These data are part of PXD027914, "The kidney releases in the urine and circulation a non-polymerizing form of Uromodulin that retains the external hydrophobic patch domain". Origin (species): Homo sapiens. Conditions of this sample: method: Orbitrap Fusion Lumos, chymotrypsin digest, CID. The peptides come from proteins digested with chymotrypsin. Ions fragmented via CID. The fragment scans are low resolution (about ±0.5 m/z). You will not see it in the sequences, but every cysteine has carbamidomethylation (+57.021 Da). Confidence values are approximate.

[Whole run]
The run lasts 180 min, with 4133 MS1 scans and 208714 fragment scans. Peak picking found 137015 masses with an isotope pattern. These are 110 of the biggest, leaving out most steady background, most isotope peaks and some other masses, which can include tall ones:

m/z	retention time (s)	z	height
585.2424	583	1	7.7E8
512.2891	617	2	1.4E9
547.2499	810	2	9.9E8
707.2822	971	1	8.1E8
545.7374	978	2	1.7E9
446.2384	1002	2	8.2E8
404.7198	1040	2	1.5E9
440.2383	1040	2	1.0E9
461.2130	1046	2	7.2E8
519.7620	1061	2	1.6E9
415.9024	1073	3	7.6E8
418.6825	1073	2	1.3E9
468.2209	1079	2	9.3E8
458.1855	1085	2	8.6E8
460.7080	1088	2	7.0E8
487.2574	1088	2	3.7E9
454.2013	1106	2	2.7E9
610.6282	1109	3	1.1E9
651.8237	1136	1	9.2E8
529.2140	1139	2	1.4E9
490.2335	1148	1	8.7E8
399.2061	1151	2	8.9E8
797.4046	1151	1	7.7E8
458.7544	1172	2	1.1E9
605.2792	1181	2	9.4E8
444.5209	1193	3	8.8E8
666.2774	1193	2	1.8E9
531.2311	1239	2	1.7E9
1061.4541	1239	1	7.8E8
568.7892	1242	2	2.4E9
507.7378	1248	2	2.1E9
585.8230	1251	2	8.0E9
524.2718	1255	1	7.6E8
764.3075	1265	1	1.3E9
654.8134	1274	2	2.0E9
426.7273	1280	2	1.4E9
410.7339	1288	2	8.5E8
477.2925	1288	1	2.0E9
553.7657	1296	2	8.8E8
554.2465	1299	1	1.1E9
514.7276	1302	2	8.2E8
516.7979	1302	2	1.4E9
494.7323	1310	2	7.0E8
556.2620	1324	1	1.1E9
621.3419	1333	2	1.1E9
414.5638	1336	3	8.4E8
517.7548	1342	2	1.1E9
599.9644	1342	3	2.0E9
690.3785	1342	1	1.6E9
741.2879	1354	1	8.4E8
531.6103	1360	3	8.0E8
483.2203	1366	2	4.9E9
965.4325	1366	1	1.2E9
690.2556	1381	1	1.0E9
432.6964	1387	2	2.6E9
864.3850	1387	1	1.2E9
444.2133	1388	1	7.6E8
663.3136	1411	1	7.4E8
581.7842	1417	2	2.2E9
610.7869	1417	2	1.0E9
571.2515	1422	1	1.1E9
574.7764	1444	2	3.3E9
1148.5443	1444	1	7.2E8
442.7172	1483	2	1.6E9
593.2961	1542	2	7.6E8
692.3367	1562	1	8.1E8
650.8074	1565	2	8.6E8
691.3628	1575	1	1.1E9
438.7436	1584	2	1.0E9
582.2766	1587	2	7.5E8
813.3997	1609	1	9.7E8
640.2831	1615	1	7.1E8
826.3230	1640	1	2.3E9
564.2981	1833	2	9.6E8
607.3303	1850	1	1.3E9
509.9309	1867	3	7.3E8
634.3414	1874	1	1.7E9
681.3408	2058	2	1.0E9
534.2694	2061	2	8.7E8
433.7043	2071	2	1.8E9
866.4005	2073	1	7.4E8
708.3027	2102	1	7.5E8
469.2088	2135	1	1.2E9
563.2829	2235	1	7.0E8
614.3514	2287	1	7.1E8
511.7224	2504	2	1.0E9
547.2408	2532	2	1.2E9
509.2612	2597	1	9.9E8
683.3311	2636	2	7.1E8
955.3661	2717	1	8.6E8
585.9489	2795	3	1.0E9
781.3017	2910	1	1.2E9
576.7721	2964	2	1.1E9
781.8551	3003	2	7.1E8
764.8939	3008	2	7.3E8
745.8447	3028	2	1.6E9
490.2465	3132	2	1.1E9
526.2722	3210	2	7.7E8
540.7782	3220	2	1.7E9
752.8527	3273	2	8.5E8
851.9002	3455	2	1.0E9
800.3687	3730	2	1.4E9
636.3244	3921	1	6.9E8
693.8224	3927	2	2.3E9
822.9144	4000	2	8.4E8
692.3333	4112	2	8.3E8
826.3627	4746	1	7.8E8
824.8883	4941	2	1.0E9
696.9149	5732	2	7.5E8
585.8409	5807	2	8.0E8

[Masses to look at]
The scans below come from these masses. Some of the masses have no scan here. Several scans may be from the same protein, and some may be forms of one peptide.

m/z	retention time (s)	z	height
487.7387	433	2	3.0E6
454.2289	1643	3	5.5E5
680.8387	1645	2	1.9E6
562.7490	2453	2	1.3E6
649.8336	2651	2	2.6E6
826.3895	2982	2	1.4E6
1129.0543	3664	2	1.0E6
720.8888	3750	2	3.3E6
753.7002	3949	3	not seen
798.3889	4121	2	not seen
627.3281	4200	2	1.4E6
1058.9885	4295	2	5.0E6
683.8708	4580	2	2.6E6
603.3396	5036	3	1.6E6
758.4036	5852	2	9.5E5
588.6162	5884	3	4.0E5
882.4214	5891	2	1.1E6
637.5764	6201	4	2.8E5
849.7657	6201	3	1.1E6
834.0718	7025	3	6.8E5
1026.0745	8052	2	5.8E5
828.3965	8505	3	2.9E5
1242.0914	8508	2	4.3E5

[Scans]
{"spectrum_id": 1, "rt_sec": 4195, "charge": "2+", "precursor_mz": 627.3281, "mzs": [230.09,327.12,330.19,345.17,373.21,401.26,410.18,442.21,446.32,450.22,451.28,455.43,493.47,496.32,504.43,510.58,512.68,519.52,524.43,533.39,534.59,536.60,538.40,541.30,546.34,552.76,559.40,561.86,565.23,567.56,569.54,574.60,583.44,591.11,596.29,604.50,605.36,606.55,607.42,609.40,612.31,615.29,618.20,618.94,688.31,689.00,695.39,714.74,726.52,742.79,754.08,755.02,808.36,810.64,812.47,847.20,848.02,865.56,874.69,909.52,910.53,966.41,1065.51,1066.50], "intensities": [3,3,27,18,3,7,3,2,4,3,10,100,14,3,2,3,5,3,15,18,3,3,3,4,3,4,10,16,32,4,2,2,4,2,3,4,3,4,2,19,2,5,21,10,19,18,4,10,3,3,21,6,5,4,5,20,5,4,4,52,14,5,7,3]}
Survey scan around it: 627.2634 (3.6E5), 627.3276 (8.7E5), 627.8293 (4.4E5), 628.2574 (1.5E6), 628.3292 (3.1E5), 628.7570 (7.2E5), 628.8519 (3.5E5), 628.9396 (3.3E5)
Possible peptides:
  DGGDPPRLGTVGL [very strong, 99%]
Peak annotations:
  446.32 y5
  559.40 y6
  812.47 y8
  909.52 y9
  455.43 y9^2+
  230.09 b3
  345.17 b4
  442.21 b5
  695.39 b7
  808.36 b8
  966.41 b10
  1065.51 b11
  533.39 b11^2+
  561.86 b12^2+
  327.12 b4-H2O
  618.20 precursor-H2O^2+
  910.53 y9 M+1
  1066.50 b11 M+1

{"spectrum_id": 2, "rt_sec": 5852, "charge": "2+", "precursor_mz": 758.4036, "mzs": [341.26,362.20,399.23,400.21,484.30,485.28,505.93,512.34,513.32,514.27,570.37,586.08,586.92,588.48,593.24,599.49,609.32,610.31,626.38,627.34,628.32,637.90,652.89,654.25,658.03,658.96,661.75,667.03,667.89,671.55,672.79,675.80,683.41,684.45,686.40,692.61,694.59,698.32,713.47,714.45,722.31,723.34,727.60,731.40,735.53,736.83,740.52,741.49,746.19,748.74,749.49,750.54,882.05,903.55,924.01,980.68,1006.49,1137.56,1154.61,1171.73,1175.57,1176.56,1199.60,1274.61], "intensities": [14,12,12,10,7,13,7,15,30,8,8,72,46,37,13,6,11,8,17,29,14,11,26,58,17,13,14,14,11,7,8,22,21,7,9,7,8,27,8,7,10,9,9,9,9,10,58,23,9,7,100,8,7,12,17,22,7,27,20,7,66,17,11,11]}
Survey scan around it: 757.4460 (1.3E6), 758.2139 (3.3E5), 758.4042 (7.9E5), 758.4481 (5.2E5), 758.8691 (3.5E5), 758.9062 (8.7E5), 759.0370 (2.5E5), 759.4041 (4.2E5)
Possible peptides:
  QIVPSQVRDMPVF [very strong, 99%]
Peak annotations:
  362.20 y3
  1175.57 y10
  588.48 y10^2+
  1274.61 y11
  637.90 y11^2+
  694.59 y12^2+
  341.26 b3
  1154.61 b10
  735.53 b7-NH3
  1006.49 b9-NH3
  1137.56 b10-NH3
  749.49 precursor-H2O^2+
  1176.56 y10 M+1

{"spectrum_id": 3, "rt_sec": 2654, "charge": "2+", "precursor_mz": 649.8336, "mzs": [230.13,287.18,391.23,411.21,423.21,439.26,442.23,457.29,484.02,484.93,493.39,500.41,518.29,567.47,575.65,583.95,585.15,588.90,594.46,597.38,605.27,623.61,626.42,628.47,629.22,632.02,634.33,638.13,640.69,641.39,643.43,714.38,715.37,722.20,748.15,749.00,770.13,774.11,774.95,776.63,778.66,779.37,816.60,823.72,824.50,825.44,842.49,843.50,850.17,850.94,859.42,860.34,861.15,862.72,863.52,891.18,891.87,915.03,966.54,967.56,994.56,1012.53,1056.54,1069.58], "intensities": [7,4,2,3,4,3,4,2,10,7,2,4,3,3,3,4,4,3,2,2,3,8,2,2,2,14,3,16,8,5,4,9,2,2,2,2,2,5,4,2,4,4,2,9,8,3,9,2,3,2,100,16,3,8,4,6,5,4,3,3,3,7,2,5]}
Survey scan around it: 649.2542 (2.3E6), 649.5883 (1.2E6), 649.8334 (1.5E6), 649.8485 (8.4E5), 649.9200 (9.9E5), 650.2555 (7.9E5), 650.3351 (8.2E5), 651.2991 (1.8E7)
Possible peptides:
  ELDVQAKDLGPN [very strong, 99%]
Peak annotations:
  230.13 y2
  287.18 y3
  643.43 y6
  714.38 y7
  842.49 y8
  1056.54 y10
  457.29 b4
  1012.53 b9
  1069.58 b10
  439.26 b4-H2O
  994.56 b9-H2O
  715.37 y7 M+1
  843.50 y8 M+1

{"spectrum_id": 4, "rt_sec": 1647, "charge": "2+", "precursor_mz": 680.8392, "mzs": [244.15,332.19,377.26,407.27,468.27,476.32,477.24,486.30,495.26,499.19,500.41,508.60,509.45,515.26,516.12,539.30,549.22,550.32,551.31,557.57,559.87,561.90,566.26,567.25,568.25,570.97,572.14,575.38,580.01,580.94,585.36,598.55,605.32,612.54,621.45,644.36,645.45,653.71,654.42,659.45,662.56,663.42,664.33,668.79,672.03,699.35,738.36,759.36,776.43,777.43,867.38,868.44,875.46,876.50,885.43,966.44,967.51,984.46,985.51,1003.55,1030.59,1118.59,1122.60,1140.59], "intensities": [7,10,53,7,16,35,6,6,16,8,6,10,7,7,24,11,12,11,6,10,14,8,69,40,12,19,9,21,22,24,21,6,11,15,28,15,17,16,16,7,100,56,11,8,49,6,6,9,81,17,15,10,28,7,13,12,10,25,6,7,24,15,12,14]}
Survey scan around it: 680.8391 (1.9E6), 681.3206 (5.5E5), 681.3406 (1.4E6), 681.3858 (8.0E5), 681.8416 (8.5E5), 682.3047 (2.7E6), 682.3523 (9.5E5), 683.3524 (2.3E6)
Possible peptides:
  EIDQVNGEVRTT [very strong, 99%]
Peak annotations:
  377.26 y3
  476.32 y4
  605.32 y5
  662.56 y6
  776.43 y7
  875.46 y8
  1003.55 y9
  1118.59 y10
  559.87 y10^2+
  486.30 b4
  585.36 b5
  699.35 b6
  885.43 b8
  984.46 b9
  1140.59 b10
  570.97 b10^2+
  621.45 b11^2+
  644.36 y6-H2O
  759.36 y7-NH3
  468.27 b4-H2O
  738.36 b7-H2O
  867.38 b8-H2O
  966.44 b9-H2O
  1122.60 b10-H2O
  672.03 precursor-H2O^2+
  477.24 y4 M+1
  663.42 y6 M+1
  777.43 y7 M+1
  876.50 y8 M+1

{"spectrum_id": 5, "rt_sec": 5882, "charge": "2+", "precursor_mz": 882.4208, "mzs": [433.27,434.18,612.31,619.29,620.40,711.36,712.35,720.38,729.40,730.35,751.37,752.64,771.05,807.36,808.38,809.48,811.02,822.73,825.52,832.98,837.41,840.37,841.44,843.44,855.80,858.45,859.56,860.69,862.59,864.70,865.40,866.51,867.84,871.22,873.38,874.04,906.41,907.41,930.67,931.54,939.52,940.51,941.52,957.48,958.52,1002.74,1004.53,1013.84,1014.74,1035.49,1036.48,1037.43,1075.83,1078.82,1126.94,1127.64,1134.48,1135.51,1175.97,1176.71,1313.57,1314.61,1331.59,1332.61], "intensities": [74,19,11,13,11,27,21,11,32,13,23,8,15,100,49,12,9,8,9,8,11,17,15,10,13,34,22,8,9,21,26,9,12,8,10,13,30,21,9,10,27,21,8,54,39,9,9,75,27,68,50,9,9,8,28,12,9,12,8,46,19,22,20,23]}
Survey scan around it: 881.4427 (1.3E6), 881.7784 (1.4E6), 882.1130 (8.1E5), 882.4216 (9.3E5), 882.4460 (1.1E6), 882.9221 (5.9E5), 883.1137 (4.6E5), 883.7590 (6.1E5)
Possible peptides:
  SVNSELVEVSESAPPGY [strong, 90%]
Peak annotations:
  433.27 y4
  720.38 y7
  807.36 y8
  906.41 y9
  1035.49 y10
  1134.48 y11
  729.40 b7
  858.45 b8
  957.48 b9
  1331.59 b13
  612.31 b6-H2O
  711.36 b7-H2O
  840.37 b8-H2O
  939.52 b9-H2O
  1313.57 b13-H2O
  1314.61 b13-NH3
  873.38 precursor-H2O^2+
  434.18 y4 M+1
  730.35 b7 M+1
  808.38 y8 M+1
  859.56 b8 M+1
  907.41 y9 M+1
  958.52 b9 M+1
  1036.48 y10 M+1

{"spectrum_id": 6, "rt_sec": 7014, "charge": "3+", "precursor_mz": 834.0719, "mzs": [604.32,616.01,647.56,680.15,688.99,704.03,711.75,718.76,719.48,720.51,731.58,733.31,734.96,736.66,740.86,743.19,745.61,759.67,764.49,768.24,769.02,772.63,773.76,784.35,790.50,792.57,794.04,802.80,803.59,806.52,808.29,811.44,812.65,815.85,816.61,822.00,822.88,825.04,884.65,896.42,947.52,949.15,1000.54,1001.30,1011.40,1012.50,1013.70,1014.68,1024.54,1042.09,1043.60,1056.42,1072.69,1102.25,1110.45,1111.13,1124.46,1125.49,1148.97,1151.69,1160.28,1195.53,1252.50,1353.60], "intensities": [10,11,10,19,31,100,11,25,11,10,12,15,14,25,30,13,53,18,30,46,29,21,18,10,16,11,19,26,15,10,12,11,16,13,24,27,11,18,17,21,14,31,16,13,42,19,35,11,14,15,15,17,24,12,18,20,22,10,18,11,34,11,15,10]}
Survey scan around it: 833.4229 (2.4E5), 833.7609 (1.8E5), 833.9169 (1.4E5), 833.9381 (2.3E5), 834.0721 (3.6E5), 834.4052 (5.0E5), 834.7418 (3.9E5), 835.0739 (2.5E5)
Possible peptides:
  QIDPHSGLVTVTGALDYEEGHVY [very strong, 99%]
Peak annotations:
  604.32 y5
  733.31 y6
  896.42 y7
  1011.40 y8
  1124.46 y9
  1195.53 y10
  1252.50 y11
  1353.60 y12
  1072.69 y20^2+
  947.52 b9
  688.99 b14^2+
  745.61 b15^2+
  884.65 b17^2+
  949.15 b18^2+
  1013.70 b19^2+
  1042.09 b20^2+
  1110.45 b21^2+
  740.86 b21^3+
  1160.28 b22^2+
  1012.50 y8 M+1
  1125.49 y9 M+1

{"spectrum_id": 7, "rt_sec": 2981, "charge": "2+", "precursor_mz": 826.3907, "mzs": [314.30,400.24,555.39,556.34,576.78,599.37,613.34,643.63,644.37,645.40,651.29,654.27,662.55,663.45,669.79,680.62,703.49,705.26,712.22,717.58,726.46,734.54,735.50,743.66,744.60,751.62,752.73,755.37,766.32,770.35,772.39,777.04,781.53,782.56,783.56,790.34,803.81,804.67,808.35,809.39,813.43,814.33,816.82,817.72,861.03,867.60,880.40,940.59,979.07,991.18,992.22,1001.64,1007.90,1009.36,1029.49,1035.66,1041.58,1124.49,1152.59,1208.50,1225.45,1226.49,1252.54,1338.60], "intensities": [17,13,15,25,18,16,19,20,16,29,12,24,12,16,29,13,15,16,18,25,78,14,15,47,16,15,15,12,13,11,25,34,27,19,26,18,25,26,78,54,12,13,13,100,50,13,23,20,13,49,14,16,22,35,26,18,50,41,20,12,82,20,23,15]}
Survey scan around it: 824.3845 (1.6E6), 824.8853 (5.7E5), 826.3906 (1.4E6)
Possible peptides:
  TVLITDENDNHPHF [very strong, 99%]
Peak annotations:
  400.24 y3
  651.29 y5
  766.32 y6
  880.40 y7
  1009.36 y8
  1124.49 y9
  1225.45 y10
  613.34 y10^2+
  1338.60 y11
  669.79 y11^2+
  726.46 y12^2+
  314.30 b3
  772.39 b7
  1252.54 b11
  817.72 precursor-H2O^2+
  1226.49 y10 M+1

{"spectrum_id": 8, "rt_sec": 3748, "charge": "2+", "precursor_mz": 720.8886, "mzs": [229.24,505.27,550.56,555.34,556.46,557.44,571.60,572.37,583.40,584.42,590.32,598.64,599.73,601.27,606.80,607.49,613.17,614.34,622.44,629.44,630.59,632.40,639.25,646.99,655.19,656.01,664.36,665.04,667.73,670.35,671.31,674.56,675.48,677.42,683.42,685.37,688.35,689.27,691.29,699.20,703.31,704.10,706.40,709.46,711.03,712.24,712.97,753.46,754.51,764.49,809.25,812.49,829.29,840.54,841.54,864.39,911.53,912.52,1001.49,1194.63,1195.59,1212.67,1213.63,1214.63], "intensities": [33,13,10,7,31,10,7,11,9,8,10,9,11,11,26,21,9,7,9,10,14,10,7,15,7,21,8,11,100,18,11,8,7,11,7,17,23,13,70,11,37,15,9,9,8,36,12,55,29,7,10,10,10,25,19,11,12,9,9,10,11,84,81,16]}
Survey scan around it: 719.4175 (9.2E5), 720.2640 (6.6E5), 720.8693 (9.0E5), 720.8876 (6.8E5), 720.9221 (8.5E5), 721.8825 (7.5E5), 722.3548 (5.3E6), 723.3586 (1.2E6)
Possible peptides:
  EISEAASPGTRIPL [very strong, 99%]
Peak annotations:
  229.24 y2
  753.46 y7
  840.54 y8
  911.53 y9
  556.46 y11^2+
  601.27 b6
  688.35 b7
  1212.67 b12
  583.40 b6-H2O
  670.35 b7-H2O
  1194.63 b12-H2O
  1195.59 b12-NH3
  712.24 precursor-H2O^2+
  689.27 b7 M+1
  754.51 y7 M+1
  912.52 y9 M+1

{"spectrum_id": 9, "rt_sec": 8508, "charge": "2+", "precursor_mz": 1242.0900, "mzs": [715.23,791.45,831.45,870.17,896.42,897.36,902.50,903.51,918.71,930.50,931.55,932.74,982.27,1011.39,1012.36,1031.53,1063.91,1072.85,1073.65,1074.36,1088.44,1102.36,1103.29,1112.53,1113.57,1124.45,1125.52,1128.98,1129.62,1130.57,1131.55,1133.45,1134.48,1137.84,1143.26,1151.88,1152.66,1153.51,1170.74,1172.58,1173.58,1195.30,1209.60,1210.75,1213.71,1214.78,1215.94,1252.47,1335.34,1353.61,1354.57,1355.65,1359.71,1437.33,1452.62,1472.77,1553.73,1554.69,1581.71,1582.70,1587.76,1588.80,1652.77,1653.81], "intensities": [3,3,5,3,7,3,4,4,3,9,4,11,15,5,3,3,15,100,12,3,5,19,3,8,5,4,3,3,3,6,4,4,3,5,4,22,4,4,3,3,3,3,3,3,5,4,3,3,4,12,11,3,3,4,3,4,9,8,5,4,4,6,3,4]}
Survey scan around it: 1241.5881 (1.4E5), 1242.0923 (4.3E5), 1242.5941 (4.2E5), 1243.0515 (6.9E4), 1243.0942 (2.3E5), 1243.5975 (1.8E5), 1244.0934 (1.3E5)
Relative to scan 6, the neutral mass is about 17.03 Da lighter. Shared peaks include scan 6's y7, y8, y9, y11, y12 and y20^2+. Shifted by that mass, divided by the ion's charge: that scan's b9 to 930.50, b21^2+ to 1102.36, b22^2+ to 1151.88.
Possible peptides:
  [Gln->pyro-Glu]-QIDPHSGLVTVTGALDYEEGHVY [very strong, 99%]
Peak annotations:
  896.42 y7
  1011.39 y8
  1124.45 y9
  1252.47 y11
  1353.61 y12
  1452.62 y13
  1553.73 y14
  1652.77 y15
  1072.85 y20^2+
  831.45 b8
  930.50 b9
  1031.53 b10
  1130.57 b11
  1359.71 b14
  1472.77 b15
  1587.76 b16
  1102.36 b21^2+
  1151.88 b22^2+
  715.23 y6-H2O
  1112.53 b11-H2O
  1213.71 b12-H2O
  902.50 a9
  897.36 y7 M+1
  931.55 b9 M+1
  1012.36 y8 M+1
  1125.52 y9 M+1
  1131.55 b11 M+1
  1214.78 b12-H2O M+1
  1354.57 y12 M+1
  1554.69 y14 M+1
  1653.81 y15 M+1

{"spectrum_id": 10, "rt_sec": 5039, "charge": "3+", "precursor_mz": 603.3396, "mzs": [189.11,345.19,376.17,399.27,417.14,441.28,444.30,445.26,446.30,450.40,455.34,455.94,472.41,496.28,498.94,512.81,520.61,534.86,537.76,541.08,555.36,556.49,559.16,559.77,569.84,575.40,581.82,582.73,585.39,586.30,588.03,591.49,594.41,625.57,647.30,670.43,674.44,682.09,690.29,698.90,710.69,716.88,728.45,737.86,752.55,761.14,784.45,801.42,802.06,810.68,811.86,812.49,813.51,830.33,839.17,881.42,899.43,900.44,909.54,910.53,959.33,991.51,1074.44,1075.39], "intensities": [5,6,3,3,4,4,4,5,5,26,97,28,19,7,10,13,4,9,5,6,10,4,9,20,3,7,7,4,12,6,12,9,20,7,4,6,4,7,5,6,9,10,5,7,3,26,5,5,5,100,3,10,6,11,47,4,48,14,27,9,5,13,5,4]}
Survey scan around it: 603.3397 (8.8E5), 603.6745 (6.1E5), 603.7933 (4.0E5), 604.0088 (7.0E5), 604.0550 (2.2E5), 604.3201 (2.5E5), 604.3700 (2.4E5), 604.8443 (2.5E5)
Against scan 1, this peptide measures about 554.36 Da heavier. Shared peaks include scan 1's y8, y9 and y9^2+. Moved by the same mass, divided by the ion's charge: that scan's b3 to 784.45 (b8 here), b4 to 899.43 (b9 here), b11^2+ to 810.68 (b16^2+ here), b12^2+ to 839.17 (b17^2+ here).
Possible peptides:
  RITALDGGDPPRLGTVGL [very strong, 99%]
Peak annotations:
  189.11 y2
  812.49 y8
  909.54 y9
  455.34 y9^2+
  512.81 y10^2+
  569.84 y12^2+
  555.36 b5
  670.43 b6
  784.45 b8
  899.43 b9
  450.40 b9^2+
  498.94 b10^2+
  625.57 b12^2+
  682.09 b13^2+
  810.68 b16^2+
  839.17 b17^2+
  559.77 b17^3+
  881.42 b9-H2O
  710.69 b14^2+ or y15-H2O^2+
  761.14 b15^2+ or y16-H2O^2+
  556.49 b5 M+1
  813.51 y8 M+1
  900.44 b9 M+1
  910.53 y9 M+1

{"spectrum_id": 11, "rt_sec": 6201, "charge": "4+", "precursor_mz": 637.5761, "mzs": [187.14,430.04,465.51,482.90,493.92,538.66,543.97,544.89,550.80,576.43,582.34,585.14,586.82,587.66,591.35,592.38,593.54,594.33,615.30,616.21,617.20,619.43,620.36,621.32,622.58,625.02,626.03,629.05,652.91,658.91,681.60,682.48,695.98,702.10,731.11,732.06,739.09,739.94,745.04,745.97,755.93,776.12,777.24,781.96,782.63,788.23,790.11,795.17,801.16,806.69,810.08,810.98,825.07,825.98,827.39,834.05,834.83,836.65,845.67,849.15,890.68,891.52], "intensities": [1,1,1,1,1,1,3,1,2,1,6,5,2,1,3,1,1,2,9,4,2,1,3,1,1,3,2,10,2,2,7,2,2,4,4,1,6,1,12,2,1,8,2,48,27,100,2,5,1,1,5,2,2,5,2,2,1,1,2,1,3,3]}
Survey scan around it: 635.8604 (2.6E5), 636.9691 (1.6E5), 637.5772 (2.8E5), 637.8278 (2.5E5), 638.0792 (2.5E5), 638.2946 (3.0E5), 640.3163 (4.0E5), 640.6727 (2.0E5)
Possible peptides:
  SVEEEQRAGTVIANVAKDAREAGF [very strong, 99%]
Peak annotations:
  625.02 y12^2+
  681.60 y13^2+
  731.11 y14^2+
  810.08 y16^2+
  745.04 y21^3+
  788.23 y22^3+
  776.12 b22^3+

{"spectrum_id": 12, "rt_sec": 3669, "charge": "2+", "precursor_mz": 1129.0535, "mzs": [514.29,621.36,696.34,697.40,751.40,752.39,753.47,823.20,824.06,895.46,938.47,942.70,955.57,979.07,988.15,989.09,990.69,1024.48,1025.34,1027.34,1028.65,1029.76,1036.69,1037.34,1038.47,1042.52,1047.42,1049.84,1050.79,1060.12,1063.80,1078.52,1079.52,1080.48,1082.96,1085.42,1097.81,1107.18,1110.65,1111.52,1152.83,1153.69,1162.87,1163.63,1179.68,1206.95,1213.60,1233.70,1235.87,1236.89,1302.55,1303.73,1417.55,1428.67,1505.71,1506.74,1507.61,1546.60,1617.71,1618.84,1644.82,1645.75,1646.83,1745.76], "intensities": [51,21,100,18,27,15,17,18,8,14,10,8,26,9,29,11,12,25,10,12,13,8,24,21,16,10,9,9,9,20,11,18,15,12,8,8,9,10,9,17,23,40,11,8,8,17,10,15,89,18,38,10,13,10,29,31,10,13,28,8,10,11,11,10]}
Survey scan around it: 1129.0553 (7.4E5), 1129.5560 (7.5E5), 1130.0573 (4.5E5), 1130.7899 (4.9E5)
Possible peptides:
  LVTVVKAEDYDEGENGRVTY [very strong, 99%]
Peak annotations:
  895.46 y8
  1024.48 y9
  1302.55 y11
  1417.55 y12
  1546.60 y13
  1617.71 y14
  1745.76 y15
  955.57 b9
  1233.70 b11
  1644.82 b15-H2O
  938.47 b9-NH3 or b17^2+
  1025.34 y9 M+1
  1303.73 y11 M+1
  1618.84 y14 M+1

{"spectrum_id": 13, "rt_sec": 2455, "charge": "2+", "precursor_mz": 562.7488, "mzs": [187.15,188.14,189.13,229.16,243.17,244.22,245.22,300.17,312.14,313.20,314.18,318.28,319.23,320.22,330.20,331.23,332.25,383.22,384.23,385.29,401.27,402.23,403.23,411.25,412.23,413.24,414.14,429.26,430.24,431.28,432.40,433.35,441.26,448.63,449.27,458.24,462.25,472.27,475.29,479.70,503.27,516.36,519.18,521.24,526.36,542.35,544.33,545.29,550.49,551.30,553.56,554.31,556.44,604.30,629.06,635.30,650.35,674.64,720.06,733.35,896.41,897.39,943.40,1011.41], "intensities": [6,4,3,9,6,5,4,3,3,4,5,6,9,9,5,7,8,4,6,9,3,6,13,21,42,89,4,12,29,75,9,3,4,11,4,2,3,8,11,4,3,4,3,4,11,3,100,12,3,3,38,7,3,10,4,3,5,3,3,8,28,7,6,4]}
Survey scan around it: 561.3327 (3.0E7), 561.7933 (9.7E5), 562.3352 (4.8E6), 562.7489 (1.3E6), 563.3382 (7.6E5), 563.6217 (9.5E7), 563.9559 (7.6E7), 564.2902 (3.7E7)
Against scan 6, the neutral mass is about 1375.71 Da lighter. Recurring here: that scan's y5, y6, y7 and y8. Shifted by that mass, divided by the ion's charge: scan 6's b22^2+ to 472.27 (b8^2+ here).
Possible peptides:
  LDYEEGHVY [very strong, 99%]
Peak annotations:
  475.29 y4
  604.30 y5
  733.35 y6
  896.41 y7
  448.63 y7^2+
  1011.41 y8
  229.16 b2
  521.24 b4
  650.35 b5
  943.40 b8
  472.27 b8^2+
  503.27 b4-H2O
  553.56 precursor-H2O^2+
  897.39 y7 M+1

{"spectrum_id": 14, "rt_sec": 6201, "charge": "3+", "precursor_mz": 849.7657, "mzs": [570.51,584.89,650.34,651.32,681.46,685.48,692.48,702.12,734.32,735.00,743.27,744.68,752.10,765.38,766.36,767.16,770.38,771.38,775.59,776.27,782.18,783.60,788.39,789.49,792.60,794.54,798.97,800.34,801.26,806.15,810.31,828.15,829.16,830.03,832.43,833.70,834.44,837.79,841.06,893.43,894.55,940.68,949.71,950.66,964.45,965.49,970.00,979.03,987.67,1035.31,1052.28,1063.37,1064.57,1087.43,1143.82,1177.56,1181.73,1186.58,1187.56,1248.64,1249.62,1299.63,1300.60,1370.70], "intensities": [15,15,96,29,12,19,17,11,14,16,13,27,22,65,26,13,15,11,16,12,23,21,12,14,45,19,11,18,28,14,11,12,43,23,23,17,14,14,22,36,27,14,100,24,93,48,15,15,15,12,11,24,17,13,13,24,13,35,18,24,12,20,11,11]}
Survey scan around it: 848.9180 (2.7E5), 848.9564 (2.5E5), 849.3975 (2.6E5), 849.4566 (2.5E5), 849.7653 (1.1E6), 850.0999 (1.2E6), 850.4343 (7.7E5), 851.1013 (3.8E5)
Possible peptides:
  SVEEEQRAGTVIANVAKDAREAGF [very strong, 99%]
Peak annotations:
  650.34 y6
  765.38 y7
  893.43 y8
  964.45 y9
  1177.56 y11
  1248.64 y12
  681.46 y13^2+
  987.67 y19^2+
  1052.28 y20^2+
  1087.43 b10
  1186.58 b11
  1299.63 b12
  1370.70 b13
  792.60 b15^2+
  828.15 b16^2+
  949.71 b18^2+
  651.32 y6 M+1
  766.36 y7 M+1
  894.55 y8 M+1
  965.49 y9 M+1
  1187.56 b11 M+1
  1249.62 y12 M+1
  1300.60 b12 M+1

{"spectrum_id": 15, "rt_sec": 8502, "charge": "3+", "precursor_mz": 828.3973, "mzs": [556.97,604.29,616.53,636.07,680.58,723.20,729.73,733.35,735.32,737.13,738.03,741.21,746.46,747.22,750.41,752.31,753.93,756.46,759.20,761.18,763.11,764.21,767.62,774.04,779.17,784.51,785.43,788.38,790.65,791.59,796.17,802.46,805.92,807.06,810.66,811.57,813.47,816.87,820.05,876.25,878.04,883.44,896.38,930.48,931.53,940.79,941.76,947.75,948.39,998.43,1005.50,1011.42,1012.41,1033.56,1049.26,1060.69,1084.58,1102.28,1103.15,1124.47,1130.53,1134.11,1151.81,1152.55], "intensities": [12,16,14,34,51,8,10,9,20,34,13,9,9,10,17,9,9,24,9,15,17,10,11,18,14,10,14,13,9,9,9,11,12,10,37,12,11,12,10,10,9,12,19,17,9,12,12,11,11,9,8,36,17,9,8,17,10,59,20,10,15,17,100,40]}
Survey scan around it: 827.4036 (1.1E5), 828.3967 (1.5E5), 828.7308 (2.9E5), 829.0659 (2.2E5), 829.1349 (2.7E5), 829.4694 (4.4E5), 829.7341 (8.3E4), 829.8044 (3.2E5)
Same neutral mass as scan 9, in a different charge state and at about the same time. Recurring here: that scan's b9, b21^2+, b22^2+, y7, y8 and y9.
Possible peptides:
  [Gln->pyro-Glu]-QIDPHSGLVTVTGALDYEEGHVY [very strong, 99%]
Peak annotations:
  604.29 y5
  733.35 y6
  896.38 y7
  1011.42 y8
  1124.47 y9
  883.44 y16^2+
  930.48 b9
  616.53 b12^2+
  680.58 b14^2+
  737.13 b15^2+
  1033.56 b20^2+
  1102.28 b21^2+
  1151.81 b22^2+
  636.07 b13-H2O^2+
  931.53 b9 M+1
  1012.41 y8 M+1

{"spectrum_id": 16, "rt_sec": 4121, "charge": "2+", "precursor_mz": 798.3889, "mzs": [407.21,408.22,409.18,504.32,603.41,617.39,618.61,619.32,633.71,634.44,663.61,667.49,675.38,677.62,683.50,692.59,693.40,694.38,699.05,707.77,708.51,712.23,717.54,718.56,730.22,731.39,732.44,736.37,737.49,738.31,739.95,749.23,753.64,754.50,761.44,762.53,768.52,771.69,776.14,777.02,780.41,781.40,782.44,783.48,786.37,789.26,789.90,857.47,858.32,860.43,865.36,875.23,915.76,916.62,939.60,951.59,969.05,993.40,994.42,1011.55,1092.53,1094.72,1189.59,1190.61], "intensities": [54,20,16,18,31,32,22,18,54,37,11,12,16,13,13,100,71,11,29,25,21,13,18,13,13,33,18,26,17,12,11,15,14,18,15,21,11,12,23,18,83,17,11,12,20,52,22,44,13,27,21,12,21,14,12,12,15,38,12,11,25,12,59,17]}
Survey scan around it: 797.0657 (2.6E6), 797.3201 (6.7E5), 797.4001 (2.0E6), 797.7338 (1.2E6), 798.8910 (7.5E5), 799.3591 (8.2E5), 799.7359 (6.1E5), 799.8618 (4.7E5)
Possible peptides:
  YQVIVQENNTPGAY [strong, 90%]
Peak annotations:
  407.21 y4
  736.37 y7
  865.36 y8
  993.40 y9
  1092.53 y10
  504.32 b4
  603.41 b5
  731.39 b6
  860.43 b7
  1189.59 b10
  789.26 precursor-H2O^2+
  408.22 y4 M+1
  732.44 b6 M+1
  994.42 y9 M+1
  1190.61 b10 M+1

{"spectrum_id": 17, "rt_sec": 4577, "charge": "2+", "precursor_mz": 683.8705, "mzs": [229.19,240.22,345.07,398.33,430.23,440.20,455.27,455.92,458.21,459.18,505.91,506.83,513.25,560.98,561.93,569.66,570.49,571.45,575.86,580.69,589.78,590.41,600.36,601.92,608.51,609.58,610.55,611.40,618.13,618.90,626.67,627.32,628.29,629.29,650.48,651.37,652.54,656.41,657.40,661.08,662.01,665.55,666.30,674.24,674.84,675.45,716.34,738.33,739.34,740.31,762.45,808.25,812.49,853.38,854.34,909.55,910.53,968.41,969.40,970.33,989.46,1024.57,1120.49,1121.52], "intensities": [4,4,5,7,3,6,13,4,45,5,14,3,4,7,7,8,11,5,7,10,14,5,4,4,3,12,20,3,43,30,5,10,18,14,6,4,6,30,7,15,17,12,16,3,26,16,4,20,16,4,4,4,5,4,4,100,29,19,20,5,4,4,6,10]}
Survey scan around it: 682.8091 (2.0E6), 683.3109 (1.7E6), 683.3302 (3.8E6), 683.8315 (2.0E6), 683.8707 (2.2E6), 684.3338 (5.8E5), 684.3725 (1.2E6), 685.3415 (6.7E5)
Against scan 1, the neutral mass is about 113.08 Da heavier. The peaks in common include scan 1's y8, y9 and y9^2+. Shifted by that mass, divided by the ion's charge: scan 1's b4 to 458.21 (b5 here), b7 to 808.25 (b8 here), b11^2+ to 589.78 (b12^2+ here).
Possible peptides:
  LDGGDPPRLGTVGL [very strong, 99%]
Peak annotations:
  812.49 y8
  909.55 y9
  455.27 y9^2+
  1024.57 y10
  627.32 y13^2+
  229.19 b2
  458.21 b5
  808.25 b8
  589.78 b12^2+
  1120.49 y12-H2O
  1121.52 y12-NH3
  440.20 b5-H2O
  430.23 a5
  618.13 b13^2+ or y13-H2O^2+
  674.84 precursor-H2O^2+
  459.18 b5 M+1
  910.53 y9 M+1

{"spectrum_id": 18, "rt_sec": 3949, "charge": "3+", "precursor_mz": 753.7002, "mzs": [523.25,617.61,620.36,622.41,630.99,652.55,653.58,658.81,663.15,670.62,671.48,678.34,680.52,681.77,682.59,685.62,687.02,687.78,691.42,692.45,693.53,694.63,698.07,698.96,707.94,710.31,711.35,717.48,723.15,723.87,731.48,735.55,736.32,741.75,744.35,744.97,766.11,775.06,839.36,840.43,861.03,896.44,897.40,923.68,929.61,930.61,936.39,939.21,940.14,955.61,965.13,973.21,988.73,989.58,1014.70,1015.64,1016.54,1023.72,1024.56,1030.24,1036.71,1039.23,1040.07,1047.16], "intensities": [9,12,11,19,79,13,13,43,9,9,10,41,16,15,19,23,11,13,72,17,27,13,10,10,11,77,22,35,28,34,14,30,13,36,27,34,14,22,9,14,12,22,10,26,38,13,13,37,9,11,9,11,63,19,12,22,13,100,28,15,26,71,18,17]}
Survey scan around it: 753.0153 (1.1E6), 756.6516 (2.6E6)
Possible peptides: no peptide assigned

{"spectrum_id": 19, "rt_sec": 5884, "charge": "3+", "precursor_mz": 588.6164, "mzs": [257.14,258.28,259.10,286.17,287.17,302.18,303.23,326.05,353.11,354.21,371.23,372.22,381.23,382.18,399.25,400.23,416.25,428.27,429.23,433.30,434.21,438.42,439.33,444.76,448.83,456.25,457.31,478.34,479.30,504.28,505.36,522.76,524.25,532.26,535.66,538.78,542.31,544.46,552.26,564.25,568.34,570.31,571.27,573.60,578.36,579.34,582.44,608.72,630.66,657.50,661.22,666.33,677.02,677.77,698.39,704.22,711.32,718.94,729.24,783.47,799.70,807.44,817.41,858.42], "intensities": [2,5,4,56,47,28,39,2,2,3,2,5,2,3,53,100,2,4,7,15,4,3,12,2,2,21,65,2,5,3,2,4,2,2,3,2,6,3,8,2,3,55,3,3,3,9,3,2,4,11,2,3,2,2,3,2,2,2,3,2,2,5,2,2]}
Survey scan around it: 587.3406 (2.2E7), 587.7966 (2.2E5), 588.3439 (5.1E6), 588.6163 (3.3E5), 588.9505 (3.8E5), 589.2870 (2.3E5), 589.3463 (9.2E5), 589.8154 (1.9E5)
The same neutral mass as scan 5, in a different charge state and at about the same time. Recurring here: that scan's b8, y4 and y8.
Possible peptides:
  SVNSELVEVSESAPPGY [strong, 90%]
Peak annotations:
  433.30 y4
  504.28 y5
  807.44 y8
  858.42 b8
  657.50 b13-H2O^2+
  434.21 y4 M+1

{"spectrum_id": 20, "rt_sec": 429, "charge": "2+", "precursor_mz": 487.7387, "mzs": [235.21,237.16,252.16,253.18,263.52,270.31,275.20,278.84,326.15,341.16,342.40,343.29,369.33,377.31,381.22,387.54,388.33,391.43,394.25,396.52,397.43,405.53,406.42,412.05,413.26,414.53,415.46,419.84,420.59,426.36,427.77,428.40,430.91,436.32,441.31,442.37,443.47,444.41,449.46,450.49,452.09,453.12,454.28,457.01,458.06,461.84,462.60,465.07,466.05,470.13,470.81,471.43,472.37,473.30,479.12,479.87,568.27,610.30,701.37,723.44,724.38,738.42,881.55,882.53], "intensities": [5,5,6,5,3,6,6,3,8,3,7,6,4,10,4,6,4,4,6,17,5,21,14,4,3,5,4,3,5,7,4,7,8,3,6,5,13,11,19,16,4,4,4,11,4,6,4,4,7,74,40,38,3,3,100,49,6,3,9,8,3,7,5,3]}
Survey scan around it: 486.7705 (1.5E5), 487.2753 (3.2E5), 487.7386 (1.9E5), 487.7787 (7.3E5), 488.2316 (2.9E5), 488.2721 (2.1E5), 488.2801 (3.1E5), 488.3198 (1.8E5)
Possible peptides:
  NHEQTKAF [very strong, 98%]
Peak annotations:
  237.16 y2
  723.44 y6
  430.91 y7^2+
  252.16 b2
  381.22 b3
  610.30 b5
  738.42 b6
  405.53 b7^2+
  235.21 b2-NH3
  479.12 precursor-H2O^2+
  724.38 y6 M+1

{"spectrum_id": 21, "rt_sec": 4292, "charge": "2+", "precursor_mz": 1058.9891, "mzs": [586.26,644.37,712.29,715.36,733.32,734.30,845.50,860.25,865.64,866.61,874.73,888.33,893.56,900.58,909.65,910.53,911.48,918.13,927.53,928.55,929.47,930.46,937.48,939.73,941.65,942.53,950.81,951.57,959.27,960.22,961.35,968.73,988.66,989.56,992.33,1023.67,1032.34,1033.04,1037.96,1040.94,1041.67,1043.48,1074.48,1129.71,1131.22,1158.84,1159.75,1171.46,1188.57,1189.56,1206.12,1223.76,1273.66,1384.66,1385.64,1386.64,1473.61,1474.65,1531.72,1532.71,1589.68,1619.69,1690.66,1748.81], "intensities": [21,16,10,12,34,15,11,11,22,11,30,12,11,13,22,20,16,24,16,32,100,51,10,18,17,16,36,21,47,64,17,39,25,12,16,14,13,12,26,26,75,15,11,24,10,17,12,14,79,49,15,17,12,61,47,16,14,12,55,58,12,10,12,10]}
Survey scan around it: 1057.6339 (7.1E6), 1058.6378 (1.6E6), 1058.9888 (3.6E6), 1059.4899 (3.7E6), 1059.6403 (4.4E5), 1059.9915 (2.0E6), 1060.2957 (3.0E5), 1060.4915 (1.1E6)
Possible peptides:
  SIKVTDSNDNNPVFSESTY [very strong, 99%]
Peak annotations:
  586.26 y5
  733.32 y6
  929.47 y8
  1043.48 y9
  1386.64 y12
  1473.61 y13
  959.27 y17^2+
  644.37 b6
  845.50 b8
  1074.48 b10
  1188.57 b11
  1384.66 b13
  1531.72 b14
  918.13 b17^2+
  968.73 b18^2+
  715.36 y6-H2O
  1171.46 b11-NH3
  734.30 y6 M+1
  930.46 y8 M+1
  1189.56 b11 M+1
  1385.64 b13 M+1
  1474.65 y13 M+1
  1532.71 b14 M+1

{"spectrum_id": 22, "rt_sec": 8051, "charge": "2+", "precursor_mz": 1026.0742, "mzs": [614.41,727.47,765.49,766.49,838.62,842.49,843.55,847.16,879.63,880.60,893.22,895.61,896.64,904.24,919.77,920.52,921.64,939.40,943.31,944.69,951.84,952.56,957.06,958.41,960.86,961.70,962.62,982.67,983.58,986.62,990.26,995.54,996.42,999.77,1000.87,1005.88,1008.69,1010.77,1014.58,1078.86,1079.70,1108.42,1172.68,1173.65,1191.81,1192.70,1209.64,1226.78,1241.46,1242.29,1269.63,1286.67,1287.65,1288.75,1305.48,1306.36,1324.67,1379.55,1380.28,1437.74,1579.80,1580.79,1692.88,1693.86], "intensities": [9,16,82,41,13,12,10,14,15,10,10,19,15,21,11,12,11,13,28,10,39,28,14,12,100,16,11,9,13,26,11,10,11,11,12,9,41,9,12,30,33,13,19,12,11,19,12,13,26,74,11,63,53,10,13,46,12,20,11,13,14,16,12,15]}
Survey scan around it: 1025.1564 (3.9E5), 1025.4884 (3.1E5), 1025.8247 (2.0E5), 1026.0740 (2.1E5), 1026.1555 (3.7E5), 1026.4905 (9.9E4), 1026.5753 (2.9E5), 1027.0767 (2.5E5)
Possible peptides:
  KVTVSVLDTNDNPPVINLL [very strong, 99%]
Peak annotations:
  765.49 y7
  879.63 y8
  1209.64 y11
  1324.67 y12
  1437.74 y13
  614.41 b6
  727.47 b7
  842.49 b8
  1172.68 b11
  1286.67 b12
  1579.80 b15
  1692.88 b16
  847.16 b16^2+
  960.86 b18^2+
  1269.63 b12-NH3
  766.49 y7 M+1
  880.60 y8 M+1
  1173.65 b11 M+1
  1287.65 b12 M+1
  1580.79 b15 M+1
  1693.86 b16 M+1

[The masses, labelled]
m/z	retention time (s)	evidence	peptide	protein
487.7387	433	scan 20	NHEQTKAF	PCDH19
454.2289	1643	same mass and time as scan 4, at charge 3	EIDQVNGEVRTT	PCDH19
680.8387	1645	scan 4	EIDQVNGEVRTT	PCDH19
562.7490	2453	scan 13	LDYEEGHVY	PCDH19
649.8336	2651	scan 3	ELDVQAKDLGPN	PCDH19
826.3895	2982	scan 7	TVLITDENDNHPHF	PCDH19
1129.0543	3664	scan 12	LVTVVKAEDYDEGENGRVTY	PCDH19
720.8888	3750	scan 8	EISEAASPGTRIPL	PCDH19
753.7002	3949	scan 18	not assigned	-
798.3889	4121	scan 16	YQVIVQENNTPGAY	PCDH19
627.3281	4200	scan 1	DGGDPPRLGTVGL	PCDH19
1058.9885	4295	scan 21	SIKVTDSNDNNPVFSESTY	PCDH19
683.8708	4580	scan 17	LDGGDPPRLGTVGL	PCDH19
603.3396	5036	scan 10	RITALDGGDPPRLGTVGL	PCDH19
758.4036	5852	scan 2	QIVPSQVRDMPVF	PCDH19
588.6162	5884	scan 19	SVNSELVEVSESAPPGY	PCDH19
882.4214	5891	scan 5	SVNSELVEVSESAPPGY	PCDH19
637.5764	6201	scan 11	SVEEEQRAGTVIANVAKDAREAGF	PCDH19
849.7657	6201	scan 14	SVEEEQRAGTVIANVAKDAREAGF	PCDH19
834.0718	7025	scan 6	QIDPHSGLVTVTGALDYEEGHVY	PCDH19
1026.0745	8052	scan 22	KVTVSVLDTNDNPPVINLL	PCDH19
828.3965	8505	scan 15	[Gln->pyro-Glu]-QIDPHSGLVTVTGALDYEEGHVY	PCDH19
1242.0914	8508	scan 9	[Gln->pyro-Glu]-QIDPHSGLVTVTGALDYEEGHVY	PCDH19

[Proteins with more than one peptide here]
- Scans 1, 2, 3, 4, 5, 6, 7, 8, 9, 10, 11, 12, 13, 14, 15, 16, 17, 19, 20, 21 and 22: 17 peptides of Protocadherin-19 (PCDH19, Q8TAB3). These scans cover residues 28-51, 137-150, 207-243, 290-324, 331-366, 440-453, 458-471, 491-503, 522-529, 586-605 and 616-627 of its 1148 residues.